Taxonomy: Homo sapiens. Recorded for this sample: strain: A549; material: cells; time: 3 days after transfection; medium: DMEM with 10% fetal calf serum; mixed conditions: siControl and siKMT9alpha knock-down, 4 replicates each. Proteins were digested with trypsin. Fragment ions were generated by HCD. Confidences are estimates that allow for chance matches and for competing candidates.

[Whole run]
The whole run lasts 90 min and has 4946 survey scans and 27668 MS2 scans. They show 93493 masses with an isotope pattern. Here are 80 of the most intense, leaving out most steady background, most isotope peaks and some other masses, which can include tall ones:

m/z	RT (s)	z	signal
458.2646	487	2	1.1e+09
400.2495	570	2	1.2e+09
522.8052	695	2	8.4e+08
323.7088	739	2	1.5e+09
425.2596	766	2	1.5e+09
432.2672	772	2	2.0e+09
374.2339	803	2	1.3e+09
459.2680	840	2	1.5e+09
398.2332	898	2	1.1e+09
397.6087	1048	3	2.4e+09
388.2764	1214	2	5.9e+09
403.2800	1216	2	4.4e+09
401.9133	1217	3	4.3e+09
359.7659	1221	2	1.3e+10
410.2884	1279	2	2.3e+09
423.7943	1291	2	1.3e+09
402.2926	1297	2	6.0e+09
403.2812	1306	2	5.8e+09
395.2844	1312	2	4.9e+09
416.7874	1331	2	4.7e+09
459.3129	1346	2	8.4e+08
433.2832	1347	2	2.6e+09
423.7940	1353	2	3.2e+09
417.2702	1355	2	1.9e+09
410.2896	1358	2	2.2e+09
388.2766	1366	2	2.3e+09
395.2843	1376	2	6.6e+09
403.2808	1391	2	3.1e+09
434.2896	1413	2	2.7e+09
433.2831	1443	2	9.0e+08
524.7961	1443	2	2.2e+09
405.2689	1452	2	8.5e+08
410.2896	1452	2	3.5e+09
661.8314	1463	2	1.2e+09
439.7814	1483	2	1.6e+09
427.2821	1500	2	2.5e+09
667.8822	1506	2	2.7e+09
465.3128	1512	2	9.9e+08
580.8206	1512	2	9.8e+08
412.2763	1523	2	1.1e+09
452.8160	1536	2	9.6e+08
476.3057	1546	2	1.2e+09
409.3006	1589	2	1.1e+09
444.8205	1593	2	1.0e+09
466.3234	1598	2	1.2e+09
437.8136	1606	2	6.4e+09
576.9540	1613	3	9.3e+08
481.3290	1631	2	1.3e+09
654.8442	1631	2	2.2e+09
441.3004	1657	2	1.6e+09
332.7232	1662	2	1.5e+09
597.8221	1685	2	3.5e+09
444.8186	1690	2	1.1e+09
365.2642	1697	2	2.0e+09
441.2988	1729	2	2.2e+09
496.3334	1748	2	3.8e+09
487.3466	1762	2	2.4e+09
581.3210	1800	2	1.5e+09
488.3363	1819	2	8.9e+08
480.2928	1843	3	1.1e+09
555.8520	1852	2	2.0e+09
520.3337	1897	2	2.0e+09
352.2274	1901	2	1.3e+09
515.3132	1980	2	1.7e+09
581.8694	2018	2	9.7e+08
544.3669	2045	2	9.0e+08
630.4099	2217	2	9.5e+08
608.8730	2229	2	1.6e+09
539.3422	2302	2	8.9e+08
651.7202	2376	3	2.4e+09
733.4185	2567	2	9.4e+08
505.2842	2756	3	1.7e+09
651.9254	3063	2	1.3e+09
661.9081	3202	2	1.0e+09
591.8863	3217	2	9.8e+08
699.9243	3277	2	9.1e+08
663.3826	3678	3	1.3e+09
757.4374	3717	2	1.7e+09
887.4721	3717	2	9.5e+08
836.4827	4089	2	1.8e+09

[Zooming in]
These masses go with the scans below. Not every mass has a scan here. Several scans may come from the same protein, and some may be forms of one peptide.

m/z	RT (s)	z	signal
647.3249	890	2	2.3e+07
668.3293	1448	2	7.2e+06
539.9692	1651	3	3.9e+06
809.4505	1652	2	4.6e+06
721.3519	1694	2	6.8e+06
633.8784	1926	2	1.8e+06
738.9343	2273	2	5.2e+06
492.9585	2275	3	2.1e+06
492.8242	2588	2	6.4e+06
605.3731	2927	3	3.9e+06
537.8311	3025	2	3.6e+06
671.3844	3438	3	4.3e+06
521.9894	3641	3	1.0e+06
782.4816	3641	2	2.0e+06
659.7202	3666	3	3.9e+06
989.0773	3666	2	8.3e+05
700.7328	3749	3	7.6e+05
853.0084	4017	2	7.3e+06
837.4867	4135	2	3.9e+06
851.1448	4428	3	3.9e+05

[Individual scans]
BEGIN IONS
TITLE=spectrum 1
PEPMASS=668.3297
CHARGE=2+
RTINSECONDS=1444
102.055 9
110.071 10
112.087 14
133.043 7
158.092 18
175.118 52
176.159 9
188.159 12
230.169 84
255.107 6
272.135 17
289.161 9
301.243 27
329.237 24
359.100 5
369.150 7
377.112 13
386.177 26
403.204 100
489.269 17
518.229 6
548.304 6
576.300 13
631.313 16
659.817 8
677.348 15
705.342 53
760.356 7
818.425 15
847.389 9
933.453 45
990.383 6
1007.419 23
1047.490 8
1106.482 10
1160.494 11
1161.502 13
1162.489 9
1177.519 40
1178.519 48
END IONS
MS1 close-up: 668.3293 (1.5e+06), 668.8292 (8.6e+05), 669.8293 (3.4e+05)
Proposed sequence: [TMT6plex]-VC[Carbamidomethyl]SELDNNR (confidence 99%)
Source protein: Epidermal growth factor receptor substrate 15 (EPS15, P42566)
Peak annotations:
mz,ion
102.055,E immonium
112.087,R-NH3 immonium
133.043,C(cam) immonium
158.092,y1-NH3
175.118,y1
230.169,intact tag
272.135,y2-NH3
289.161,y2
301.243,a1
329.237,b1
359.100,int C[Carbamidomethyl]SE-H2O
377.112,int C[Carbamidomethyl]SE
386.177,y3-NH3
403.204,y3
489.269,b2
518.229,y4
548.304,a3
576.300,b3
631.313,y5
659.817,precursor-NH3++
677.348,a4
705.342,b4
760.356,y6
818.425,b5
847.389,y7
933.453,b6
990.383,y8-NH3
1007.419,y8
1047.490,b7

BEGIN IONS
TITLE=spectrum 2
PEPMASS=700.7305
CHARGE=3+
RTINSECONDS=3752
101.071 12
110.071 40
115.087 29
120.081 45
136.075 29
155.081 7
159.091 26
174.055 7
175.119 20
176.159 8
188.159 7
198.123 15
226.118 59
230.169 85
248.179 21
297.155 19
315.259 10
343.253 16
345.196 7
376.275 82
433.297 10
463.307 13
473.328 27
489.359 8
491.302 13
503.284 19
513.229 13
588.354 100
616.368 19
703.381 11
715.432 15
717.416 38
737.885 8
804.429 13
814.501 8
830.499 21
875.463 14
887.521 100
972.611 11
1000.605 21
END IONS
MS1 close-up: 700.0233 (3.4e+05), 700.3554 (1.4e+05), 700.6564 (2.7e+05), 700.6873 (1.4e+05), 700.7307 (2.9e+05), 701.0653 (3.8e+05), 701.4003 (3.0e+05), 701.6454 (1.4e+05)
Proposed sequence: [TMT6plex]-LC[Carbamidomethyl]LTLGIPQATDPDK[TMT6plex] (confidence 99%)
Source protein: E3 ubiquitin-protein ligase RNF213 (RNF213, Q63HN8)
Peak annotations:
mz,ion
101.071,Q immonium
198.123,int PQ-CO
226.118,int PQ
230.169,intact tag
297.155,int PQA
315.259,a1
343.253,b1
376.275,y1
491.302,y2
503.284,b2
513.229,int PQATD
588.354,y3
616.368,b3
703.381,y4
717.416,b4
804.429,y5
830.499,b5
875.463,y6
887.521,b6
972.611,a7
1000.605,b7

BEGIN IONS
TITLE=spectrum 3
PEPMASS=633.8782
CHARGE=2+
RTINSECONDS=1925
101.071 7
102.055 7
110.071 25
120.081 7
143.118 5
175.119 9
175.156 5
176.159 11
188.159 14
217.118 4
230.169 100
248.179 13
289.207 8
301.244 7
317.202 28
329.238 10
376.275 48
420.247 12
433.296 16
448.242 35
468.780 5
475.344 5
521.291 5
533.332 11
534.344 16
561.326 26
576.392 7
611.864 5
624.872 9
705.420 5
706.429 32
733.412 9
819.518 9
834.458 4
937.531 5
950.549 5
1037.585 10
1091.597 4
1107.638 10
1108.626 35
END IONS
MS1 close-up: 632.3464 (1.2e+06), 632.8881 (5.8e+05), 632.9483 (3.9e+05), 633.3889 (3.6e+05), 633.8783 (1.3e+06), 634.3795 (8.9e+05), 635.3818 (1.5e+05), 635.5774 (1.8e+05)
Proposed sequence: [TMT6plex]-SMIATTGK[TMT6plex] (confidence 99%)
Source protein: Protein PRRC2C (PRRC2C, Q9Y520)
Peak annotations:
mz,ion
230.169,intact tag
289.207,a1
317.202,b1
376.275,y1
420.247,a2
433.296,y2
448.242,b2
533.332,a3
534.344,y3
561.326,b3
624.872,precursor-H2O++
705.420,a5
706.429,y5
733.412,b5
819.518,y6
834.458,b6
950.549,y7

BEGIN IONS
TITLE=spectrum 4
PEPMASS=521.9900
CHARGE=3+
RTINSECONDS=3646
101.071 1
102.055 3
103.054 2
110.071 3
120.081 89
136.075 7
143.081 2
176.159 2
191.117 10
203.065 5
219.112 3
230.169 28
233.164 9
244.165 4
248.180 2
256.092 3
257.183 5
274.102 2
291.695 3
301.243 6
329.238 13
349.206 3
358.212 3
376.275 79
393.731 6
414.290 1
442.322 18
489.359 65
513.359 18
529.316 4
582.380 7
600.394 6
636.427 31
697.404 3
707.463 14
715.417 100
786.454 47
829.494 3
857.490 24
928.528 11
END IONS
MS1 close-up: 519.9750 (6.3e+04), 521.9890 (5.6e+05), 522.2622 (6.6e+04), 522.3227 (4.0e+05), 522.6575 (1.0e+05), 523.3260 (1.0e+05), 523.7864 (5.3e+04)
Proposed sequence: [TMT6plex]-VLASDAAAFLK[TMT6plex] (confidence 99%)
Source protein: Epidermal growth factor receptor substrate 15 (EPS15, P42566)
Peak annotations:
mz,ion
120.081,F immonium
143.081,int AA
191.117,int AF-CO
203.065,int SD
219.112,int AF
230.169,intact tag
256.092,int ASD-H2O
274.102,int ASD
301.243,a1
329.238,b1
376.275,y1
442.322,b2
489.359,y2
513.359,b3
582.380,b4-H2O
600.394,b4
636.427,y3
697.404,b5-H2O
707.463,y4
715.417,b5
786.454,b6
829.494,a7
857.490,b7
928.528,b8

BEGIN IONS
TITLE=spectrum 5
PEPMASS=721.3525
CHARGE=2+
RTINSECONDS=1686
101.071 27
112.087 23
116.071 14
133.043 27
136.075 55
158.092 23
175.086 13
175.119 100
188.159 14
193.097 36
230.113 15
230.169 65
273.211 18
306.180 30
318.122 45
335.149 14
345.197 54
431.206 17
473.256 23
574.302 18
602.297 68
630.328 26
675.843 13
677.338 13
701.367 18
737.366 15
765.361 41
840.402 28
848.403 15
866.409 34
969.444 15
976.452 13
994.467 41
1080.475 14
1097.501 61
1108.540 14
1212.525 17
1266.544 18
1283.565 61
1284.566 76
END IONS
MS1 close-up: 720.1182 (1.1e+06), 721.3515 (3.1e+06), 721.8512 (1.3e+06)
Proposed sequence: [TMT6plex]-DQEYTQLC[Carbamidomethyl]R (confidence 99%)
Source protein: E3 ubiquitin-protein ligase RNF213 (RNF213, Q63HN8)
Peak annotations:
mz,ion
101.071,Q immonium
112.087,R-NH3 immonium
133.043,C(cam) immonium
136.075,Y immonium
158.092,y1-NH3
175.119,y1
230.113,int TQ
230.169,intact tag
318.122,y2-NH3
335.149,y2
345.197,b1
431.206,y3-NH3
473.256,b2
574.302,a3
602.297,b3
677.338,y5
737.366,a4
765.361,b4
840.402,y6
848.403,b5-H2O
866.409,b5
969.444,y7
976.452,b6-H2O
994.467,b6
1080.475,y8-NH3
1097.501,y8

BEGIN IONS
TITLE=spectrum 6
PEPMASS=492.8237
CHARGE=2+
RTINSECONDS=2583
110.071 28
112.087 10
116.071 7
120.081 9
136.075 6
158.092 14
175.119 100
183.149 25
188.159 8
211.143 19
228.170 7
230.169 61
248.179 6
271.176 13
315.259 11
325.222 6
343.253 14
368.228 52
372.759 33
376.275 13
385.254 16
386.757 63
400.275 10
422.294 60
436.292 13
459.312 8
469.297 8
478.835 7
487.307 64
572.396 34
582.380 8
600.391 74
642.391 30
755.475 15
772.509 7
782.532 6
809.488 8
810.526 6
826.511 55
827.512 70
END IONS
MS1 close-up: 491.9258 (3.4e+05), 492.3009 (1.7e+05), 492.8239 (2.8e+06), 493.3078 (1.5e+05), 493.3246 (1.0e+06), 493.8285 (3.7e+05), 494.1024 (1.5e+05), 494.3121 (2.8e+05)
Proposed sequence: [TMT6plex]-LGSIPLR (confidence 98%)
Source protein: E3 ubiquitin-protein ligase RNF213 (RNF213, Q63HN8)
Peak annotations:
mz,ion
112.087,R-NH3 immonium
158.092,y1-NH3
175.119,y1
183.149,int IP-CO
211.143,int IP
230.169,intact tag
271.176,y2-NH3
315.259,a1
343.253,b1
368.228,y3-NH3
385.254,y3
400.275,b2
459.312,a3
469.297,b3-H2O
487.307,b3
572.396,a4
582.380,b4-H2O
600.391,b4
642.391,y6
782.532,a6
810.526,b6

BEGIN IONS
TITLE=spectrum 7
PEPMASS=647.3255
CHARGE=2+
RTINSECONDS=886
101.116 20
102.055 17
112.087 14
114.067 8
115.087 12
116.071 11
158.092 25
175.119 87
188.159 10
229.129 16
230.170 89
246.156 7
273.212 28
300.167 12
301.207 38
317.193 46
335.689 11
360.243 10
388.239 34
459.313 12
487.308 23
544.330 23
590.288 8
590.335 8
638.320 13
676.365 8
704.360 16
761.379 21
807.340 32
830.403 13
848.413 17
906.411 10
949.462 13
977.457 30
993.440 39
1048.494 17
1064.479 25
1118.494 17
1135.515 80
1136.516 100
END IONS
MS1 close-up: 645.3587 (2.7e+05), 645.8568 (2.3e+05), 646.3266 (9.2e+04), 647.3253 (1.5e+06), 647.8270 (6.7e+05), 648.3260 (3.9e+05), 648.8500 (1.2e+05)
Proposed sequence: [TMT6plex]-ASVGC[Carbamidomethyl]GSEAAR (confidence 99%)
Source protein: E3 ubiquitin-protein ligase RNF213 (RNF213, Q63HN8)
Peak annotations:
mz,ion
102.055,E immonium
112.087,R-NH3 immonium
158.092,y1-NH3
175.119,y1
229.129,y2-NH3
230.170,intact tag
246.156,y2
273.212,a1
300.167,y3-NH3
301.207,b1
317.193,y3
360.243,a2
388.239,b2
459.313,a3
487.308,b3
544.330,b4
590.288,y6
638.320,precursor-H2O++
676.365,a5
704.360,b5
761.379,b6
807.340,y8
830.403,b7-H2O
848.413,b7
906.411,y9
949.462,a8
977.457,b8
993.440,y10
1048.494,b9

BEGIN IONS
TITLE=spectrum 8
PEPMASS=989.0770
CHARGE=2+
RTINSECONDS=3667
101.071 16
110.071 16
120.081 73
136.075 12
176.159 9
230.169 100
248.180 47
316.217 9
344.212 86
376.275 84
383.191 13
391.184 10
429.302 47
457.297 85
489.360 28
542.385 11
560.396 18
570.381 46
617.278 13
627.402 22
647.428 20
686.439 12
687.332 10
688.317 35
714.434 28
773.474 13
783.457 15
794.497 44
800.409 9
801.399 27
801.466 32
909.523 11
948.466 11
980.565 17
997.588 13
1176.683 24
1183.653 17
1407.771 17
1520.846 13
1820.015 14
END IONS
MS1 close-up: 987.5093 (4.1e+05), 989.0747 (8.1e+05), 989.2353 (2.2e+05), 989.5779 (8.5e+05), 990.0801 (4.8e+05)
Proposed sequence: [TMT6plex]-NIIGSSPVADFSAIK[TMT6plex] (confidence 99%)
Source protein: Epidermal growth factor receptor substrate 15 (EPS15, P42566)
Peak annotations:
mz,ion
120.081,F immonium
230.169,intact tag
316.217,a1
344.212,b1
376.275,y1
383.191,int PVAD
429.302,a2
457.297,b2
489.360,y2
542.385,a3
560.396,y3
570.381,b3
627.402,b4
647.428,y4
686.439,a5
714.434,b5
773.474,a6
783.457,b6-H2O
794.497,y5
801.466,b6
909.523,y6
980.565,y7
997.588,b8
1176.683,y9
1183.653,b10
1407.771,y12
1520.846,y13

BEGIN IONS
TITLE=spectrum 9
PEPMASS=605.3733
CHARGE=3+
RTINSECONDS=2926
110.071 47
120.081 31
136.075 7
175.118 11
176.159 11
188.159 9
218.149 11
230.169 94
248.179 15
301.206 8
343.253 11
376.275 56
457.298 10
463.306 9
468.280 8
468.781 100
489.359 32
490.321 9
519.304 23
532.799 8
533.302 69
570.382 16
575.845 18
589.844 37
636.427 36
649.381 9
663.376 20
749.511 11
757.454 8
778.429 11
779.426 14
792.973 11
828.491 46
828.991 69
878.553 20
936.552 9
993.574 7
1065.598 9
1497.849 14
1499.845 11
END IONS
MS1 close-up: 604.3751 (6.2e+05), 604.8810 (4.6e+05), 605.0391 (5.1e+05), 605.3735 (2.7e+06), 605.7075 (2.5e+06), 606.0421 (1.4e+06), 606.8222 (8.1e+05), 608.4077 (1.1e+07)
Proposed sequence: [TMT6plex]-AK[TMT6plex]YDEIFLK[TMT6plex] (confidence 99%)
Source protein: Epidermal growth factor receptor substrate 15 (EPS15, P42566)
Peak annotations:
mz,ion
120.081,F immonium
136.075,Y immonium
230.169,intact tag
301.206,b1
376.275,y1
468.781,b4++
489.359,y2
533.302,b5++
589.844,b6++
636.427,y3
663.376,b7++
749.511,y4
757.454,y8++
878.553,y5
936.552,b4
993.574,y6
1065.598,b5

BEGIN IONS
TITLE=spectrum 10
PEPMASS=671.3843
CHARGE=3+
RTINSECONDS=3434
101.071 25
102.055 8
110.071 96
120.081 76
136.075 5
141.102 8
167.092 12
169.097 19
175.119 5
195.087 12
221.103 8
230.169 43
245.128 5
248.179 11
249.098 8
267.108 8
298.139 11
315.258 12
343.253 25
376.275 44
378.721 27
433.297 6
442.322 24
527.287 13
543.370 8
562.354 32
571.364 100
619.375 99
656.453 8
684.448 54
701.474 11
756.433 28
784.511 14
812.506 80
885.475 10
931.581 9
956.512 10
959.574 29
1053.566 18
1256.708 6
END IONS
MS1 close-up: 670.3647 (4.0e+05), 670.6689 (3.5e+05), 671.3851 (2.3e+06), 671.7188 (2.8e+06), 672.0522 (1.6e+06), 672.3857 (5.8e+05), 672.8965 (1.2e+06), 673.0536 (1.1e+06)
Proposed sequence: [TMT6plex]-LVEIQFPAEHGWK[TMT6plex] (confidence 99%)
Source protein: E3 ubiquitin-protein ligase RNF213 (RNF213, Q63HN8)
Peak annotations:
mz,ion
101.071,Q immonium
102.055,E immonium
110.071,H immonium
120.081,F immonium
141.102,int PA-CO
167.092,int HG-CO
169.097,int PA
195.087,int HG
230.169,intact tag
245.128,int FP
249.098,int EH-H2O
267.108,int EH
298.139,int PAE
315.258,a1
343.253,b1
376.275,y1
378.721,y4++
442.322,b2
527.287,y7++
543.370,a3
562.354,y2
571.364,b3
619.375,y3
656.453,a4
684.448,b4
756.433,y4
784.511,a5
812.506,b5
885.475,y5
931.581,a6
956.512,y6
959.574,b6
1053.566,y7
1256.708,b9

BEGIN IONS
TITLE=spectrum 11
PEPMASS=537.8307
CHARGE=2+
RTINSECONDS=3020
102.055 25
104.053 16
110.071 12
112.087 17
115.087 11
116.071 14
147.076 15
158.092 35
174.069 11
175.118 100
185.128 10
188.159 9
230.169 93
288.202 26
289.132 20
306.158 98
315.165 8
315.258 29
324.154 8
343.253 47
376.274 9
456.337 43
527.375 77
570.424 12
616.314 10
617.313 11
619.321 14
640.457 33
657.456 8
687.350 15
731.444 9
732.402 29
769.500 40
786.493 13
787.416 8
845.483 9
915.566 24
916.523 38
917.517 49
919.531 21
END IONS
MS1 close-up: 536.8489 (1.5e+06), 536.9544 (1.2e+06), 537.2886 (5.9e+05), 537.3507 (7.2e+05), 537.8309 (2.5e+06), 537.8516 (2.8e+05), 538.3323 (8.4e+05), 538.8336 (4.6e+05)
Proposed sequence: [TMT6plex]-ILAIEMR (confidence 99%)
Source protein: E3 ubiquitin-protein ligase RNF213 (RNF213, Q63HN8)
Peak annotations:
mz,ion
102.055,E immonium
104.053,M immonium
112.087,R-NH3 immonium
158.092,y1-NH3
175.118,y1
185.128,int LA
230.169,intact tag
289.132,y2-NH3
306.158,y2
315.258,a1
343.253,b1
456.337,b2
527.375,b3
619.321,y5
640.457,b4
732.402,y6
769.500,b5

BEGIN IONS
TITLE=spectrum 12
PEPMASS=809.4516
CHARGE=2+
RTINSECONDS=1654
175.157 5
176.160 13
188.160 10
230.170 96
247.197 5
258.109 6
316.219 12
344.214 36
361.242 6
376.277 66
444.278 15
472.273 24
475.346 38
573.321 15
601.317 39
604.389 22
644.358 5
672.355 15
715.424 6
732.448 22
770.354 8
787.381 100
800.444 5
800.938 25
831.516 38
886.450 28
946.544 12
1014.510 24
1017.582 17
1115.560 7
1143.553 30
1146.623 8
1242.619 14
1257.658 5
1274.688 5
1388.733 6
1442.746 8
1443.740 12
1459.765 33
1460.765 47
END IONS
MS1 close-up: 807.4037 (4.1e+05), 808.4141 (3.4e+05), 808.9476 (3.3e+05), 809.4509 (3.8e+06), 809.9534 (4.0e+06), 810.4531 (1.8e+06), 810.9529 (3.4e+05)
Proposed sequence: [TMT6plex]-NQEADVQEVK[TMT6plex] (confidence 90%)
Source protein: E3 ubiquitin-protein ligase RNF213 (RNF213, Q63HN8)
Peak annotations:
mz,ion
230.170,intact tag
258.109,int QE
316.219,a1
344.214,b1
376.277,y1
444.278,a2
472.273,b2
475.346,y2
573.321,a3
601.317,b3
604.389,y3
644.358,a4
672.355,b4
715.424,y4-NH3
732.448,y4
770.354,b5-NH3
787.381,b5
800.444,precursor-H2O++
800.938,precursor-NH3++
831.516,y5
886.450,b6
946.544,y6
1014.510,b7
1017.582,y7
1115.560,a8
1143.553,b8
1146.623,y8
1242.619,b9
1257.658,y9-NH3
1274.688,y9

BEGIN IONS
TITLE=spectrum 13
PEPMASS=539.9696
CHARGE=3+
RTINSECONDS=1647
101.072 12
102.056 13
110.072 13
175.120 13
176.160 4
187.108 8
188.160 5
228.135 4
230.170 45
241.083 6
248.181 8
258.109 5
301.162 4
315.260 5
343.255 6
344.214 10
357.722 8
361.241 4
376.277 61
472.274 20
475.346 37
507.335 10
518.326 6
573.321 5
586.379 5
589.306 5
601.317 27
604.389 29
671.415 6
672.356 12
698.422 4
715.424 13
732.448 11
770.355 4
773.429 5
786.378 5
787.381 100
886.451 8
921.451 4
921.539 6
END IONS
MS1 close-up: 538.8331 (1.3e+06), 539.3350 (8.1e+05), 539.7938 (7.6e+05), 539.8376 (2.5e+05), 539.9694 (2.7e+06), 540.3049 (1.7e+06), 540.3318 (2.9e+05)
The same neutral mass as scan 12, at another charge and at about the same time. Recurring here: that scan's b3, b4, b5, b6, y1, y2, y3 and y4.
Proposed sequence: [TMT6plex]-NQEADVQEVK[TMT6plex] (confidence 90%)
Source protein: E3 ubiquitin-protein ligase RNF213 (RNF213, Q63HN8)
Peak annotations:
mz,ion
101.072,Q immonium
102.056,E immonium
228.135,int VQ
230.170,intact tag
258.109,int QE
344.214,b1
357.722,y4-H2O++
376.277,y1
472.274,b2
475.346,y2
573.321,a3
586.379,y3-H2O
601.317,b3
604.389,y3
672.356,b4
715.424,y4-NH3
732.448,y4
770.355,b5-NH3
787.381,b5
886.451,b6

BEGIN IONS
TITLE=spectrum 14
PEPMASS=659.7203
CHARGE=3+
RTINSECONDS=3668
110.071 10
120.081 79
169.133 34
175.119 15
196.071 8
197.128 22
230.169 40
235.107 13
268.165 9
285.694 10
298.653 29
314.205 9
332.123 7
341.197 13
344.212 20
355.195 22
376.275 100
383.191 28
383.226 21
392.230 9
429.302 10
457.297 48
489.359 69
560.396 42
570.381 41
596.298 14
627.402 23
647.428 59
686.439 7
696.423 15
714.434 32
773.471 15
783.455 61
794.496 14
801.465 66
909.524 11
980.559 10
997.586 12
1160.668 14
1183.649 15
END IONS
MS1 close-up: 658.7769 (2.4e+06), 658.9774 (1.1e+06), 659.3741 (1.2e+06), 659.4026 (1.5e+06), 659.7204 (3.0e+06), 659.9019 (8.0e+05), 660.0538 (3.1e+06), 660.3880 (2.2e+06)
The same neutral mass as scan 8, in a different charge state and at about the same time. Recurring here: scan 8's b10, y1, y2, y3, y4, y5, y6 and y7.
Proposed sequence: [TMT6plex]-NIIGSSPVADFSAIK[TMT6plex] (confidence 99%)
Source protein: Epidermal growth factor receptor substrate 15 (EPS15, P42566)
Peak annotations:
mz,ion
120.081,F immonium
169.133,int PV-CO
197.128,int PV
230.169,intact tag
235.107,int FS
268.165,int PVA
344.212,b1
355.195,int SPVA
376.275,y1
383.191,int PVAD
429.302,a2
457.297,b2
489.359,y2
560.396,y3
570.381,b3
627.402,b4
647.428,y4
686.439,a5
696.423,b5-H2O
714.434,b5
773.471,a6
783.455,b6-H2O
794.496,y5
801.465,b6
909.524,y6
980.559,y7
997.586,b8
1183.649,b10

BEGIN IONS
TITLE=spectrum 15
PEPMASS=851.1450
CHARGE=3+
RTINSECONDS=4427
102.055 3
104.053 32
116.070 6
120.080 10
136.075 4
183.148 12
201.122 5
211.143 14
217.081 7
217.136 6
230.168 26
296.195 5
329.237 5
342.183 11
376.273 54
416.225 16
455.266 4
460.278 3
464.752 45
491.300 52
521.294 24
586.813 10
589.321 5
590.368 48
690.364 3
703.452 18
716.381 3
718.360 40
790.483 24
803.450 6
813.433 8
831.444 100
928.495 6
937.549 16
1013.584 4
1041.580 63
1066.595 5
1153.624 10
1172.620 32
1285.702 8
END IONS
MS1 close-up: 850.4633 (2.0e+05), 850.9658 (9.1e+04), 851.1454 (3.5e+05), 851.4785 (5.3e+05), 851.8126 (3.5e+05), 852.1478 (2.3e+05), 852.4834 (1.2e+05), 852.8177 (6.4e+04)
Proposed sequence: [TMT6plex]-VMEELPLMLLSEFSLVDK[TMT6plex] (confidence 99%)
Source protein: E3 ubiquitin-protein ligase RNF213 (RNF213, Q63HN8)
Peak annotations:
mz,ion
102.055,E immonium
104.053,M immonium
120.080,F immonium
183.148,int LP-CO
201.122,int LS
211.143,int LP
217.081,int SE
230.168,intact tag
329.237,b1
342.183,int PLM
376.273,y1
455.266,int LPLM
460.278,b2
491.300,y2
589.321,b3
590.368,y3
690.364,a4
703.452,y4
718.360,b4
790.483,y5
803.450,y12-H2O++
813.433,b5-H2O
831.444,b5
928.495,b6
937.549,y6
1013.584,a7
1041.580,b7
1066.595,y7
1153.624,y8
1172.620,b8
1285.702,b9

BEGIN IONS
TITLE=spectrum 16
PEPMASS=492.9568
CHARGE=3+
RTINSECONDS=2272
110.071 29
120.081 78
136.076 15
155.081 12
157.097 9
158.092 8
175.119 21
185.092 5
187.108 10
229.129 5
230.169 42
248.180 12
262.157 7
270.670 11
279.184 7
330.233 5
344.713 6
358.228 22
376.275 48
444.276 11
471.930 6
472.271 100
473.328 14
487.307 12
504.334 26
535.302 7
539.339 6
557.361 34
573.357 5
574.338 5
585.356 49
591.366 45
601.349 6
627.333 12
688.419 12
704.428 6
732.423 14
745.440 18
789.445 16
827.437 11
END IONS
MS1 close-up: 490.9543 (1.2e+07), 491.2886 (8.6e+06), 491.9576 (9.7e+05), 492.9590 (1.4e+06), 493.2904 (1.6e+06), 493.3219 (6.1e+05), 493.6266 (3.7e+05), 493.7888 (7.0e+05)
Proposed sequence: [TMT6plex]-QNIFGPSQK[TMT6plex] (confidence 99%)
Source protein: E3 ubiquitin-protein ligase RNF213 (RNF213, Q63HN8)
Peak annotations:
mz,ion
120.081,F immonium
155.081,int GP
157.097,int PS-CO
185.092,int PS
230.169,intact tag
330.233,a1
344.713,y4++
358.228,b1
376.275,y1
444.276,a2
472.271,b2
487.307,y2-NH3
504.334,y2
557.361,a3
573.357,y3-H2O
574.338,y3-NH3
585.356,b3
591.366,y3
688.419,y4
704.428,a4
732.423,b4
745.440,y5
789.445,b5

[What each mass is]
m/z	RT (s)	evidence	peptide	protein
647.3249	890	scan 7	[TMT6plex]-ASVGC[Carbamidomethyl]GSEAAR	RNF213
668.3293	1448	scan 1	[TMT6plex]-VC[Carbamidomethyl]SELDNNR	EPS15
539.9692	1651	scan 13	[TMT6plex]-NQEADVQEVK[TMT6plex]	RNF213
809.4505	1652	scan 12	[TMT6plex]-NQEADVQEVK[TMT6plex]	RNF213
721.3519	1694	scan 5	[TMT6plex]-DQEYTQLC[Carbamidomethyl]R	RNF213
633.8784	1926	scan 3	[TMT6plex]-SMIATTGK[TMT6plex]	PRRC2C
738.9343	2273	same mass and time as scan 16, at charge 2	[TMT6plex]-QNIFGPSQK[TMT6plex]	RNF213
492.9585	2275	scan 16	[TMT6plex]-QNIFGPSQK[TMT6plex]	RNF213
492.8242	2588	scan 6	[TMT6plex]-LGSIPLR	RNF213
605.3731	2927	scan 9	[TMT6plex]-AK[TMT6plex]YDEIFLK[TMT6plex]	EPS15
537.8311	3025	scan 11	[TMT6plex]-ILAIEMR	RNF213
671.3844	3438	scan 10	[TMT6plex]-LVEIQFPAEHGWK[TMT6plex]	RNF213
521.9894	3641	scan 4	[TMT6plex]-VLASDAAAFLK[TMT6plex]	EPS15
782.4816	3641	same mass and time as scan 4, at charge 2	[TMT6plex]-VLASDAAAFLK[TMT6plex]	EPS15
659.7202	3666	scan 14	[TMT6plex]-NIIGSSPVADFSAIK[TMT6plex]	EPS15
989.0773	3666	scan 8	[TMT6plex]-NIIGSSPVADFSAIK[TMT6plex]	EPS15
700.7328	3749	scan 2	[TMT6plex]-LC[Carbamidomethyl]LTLGIPQATDPDK[TMT6plex]	RNF213
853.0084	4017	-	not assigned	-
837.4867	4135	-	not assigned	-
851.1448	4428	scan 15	[TMT6plex]-VMEELPLMLLSEFSLVDK[TMT6plex]	RNF213

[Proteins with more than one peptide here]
- Scans 1, 4, 8, 9 and 14: 4 peptides of Epidermal growth factor receptor substrate 15 (EPS15, P42566). These scans cover residues 34-44, 226-234, 319-333 and 585-593 of its 896 residues.
- Scans 2, 5, 6, 7, 10, 11, 12, 13, 15 and 16: 9 peptides of E3 ubiquitin-protein ligase RNF213 (RNF213, Q63HN8). These scans cover residues 360-369, 942-954, 1744-1754, 1760-1777, 2377-2391, 2403-2409, 2556-2562, 3020-3028 and 3077-3085 of its 5207 residues.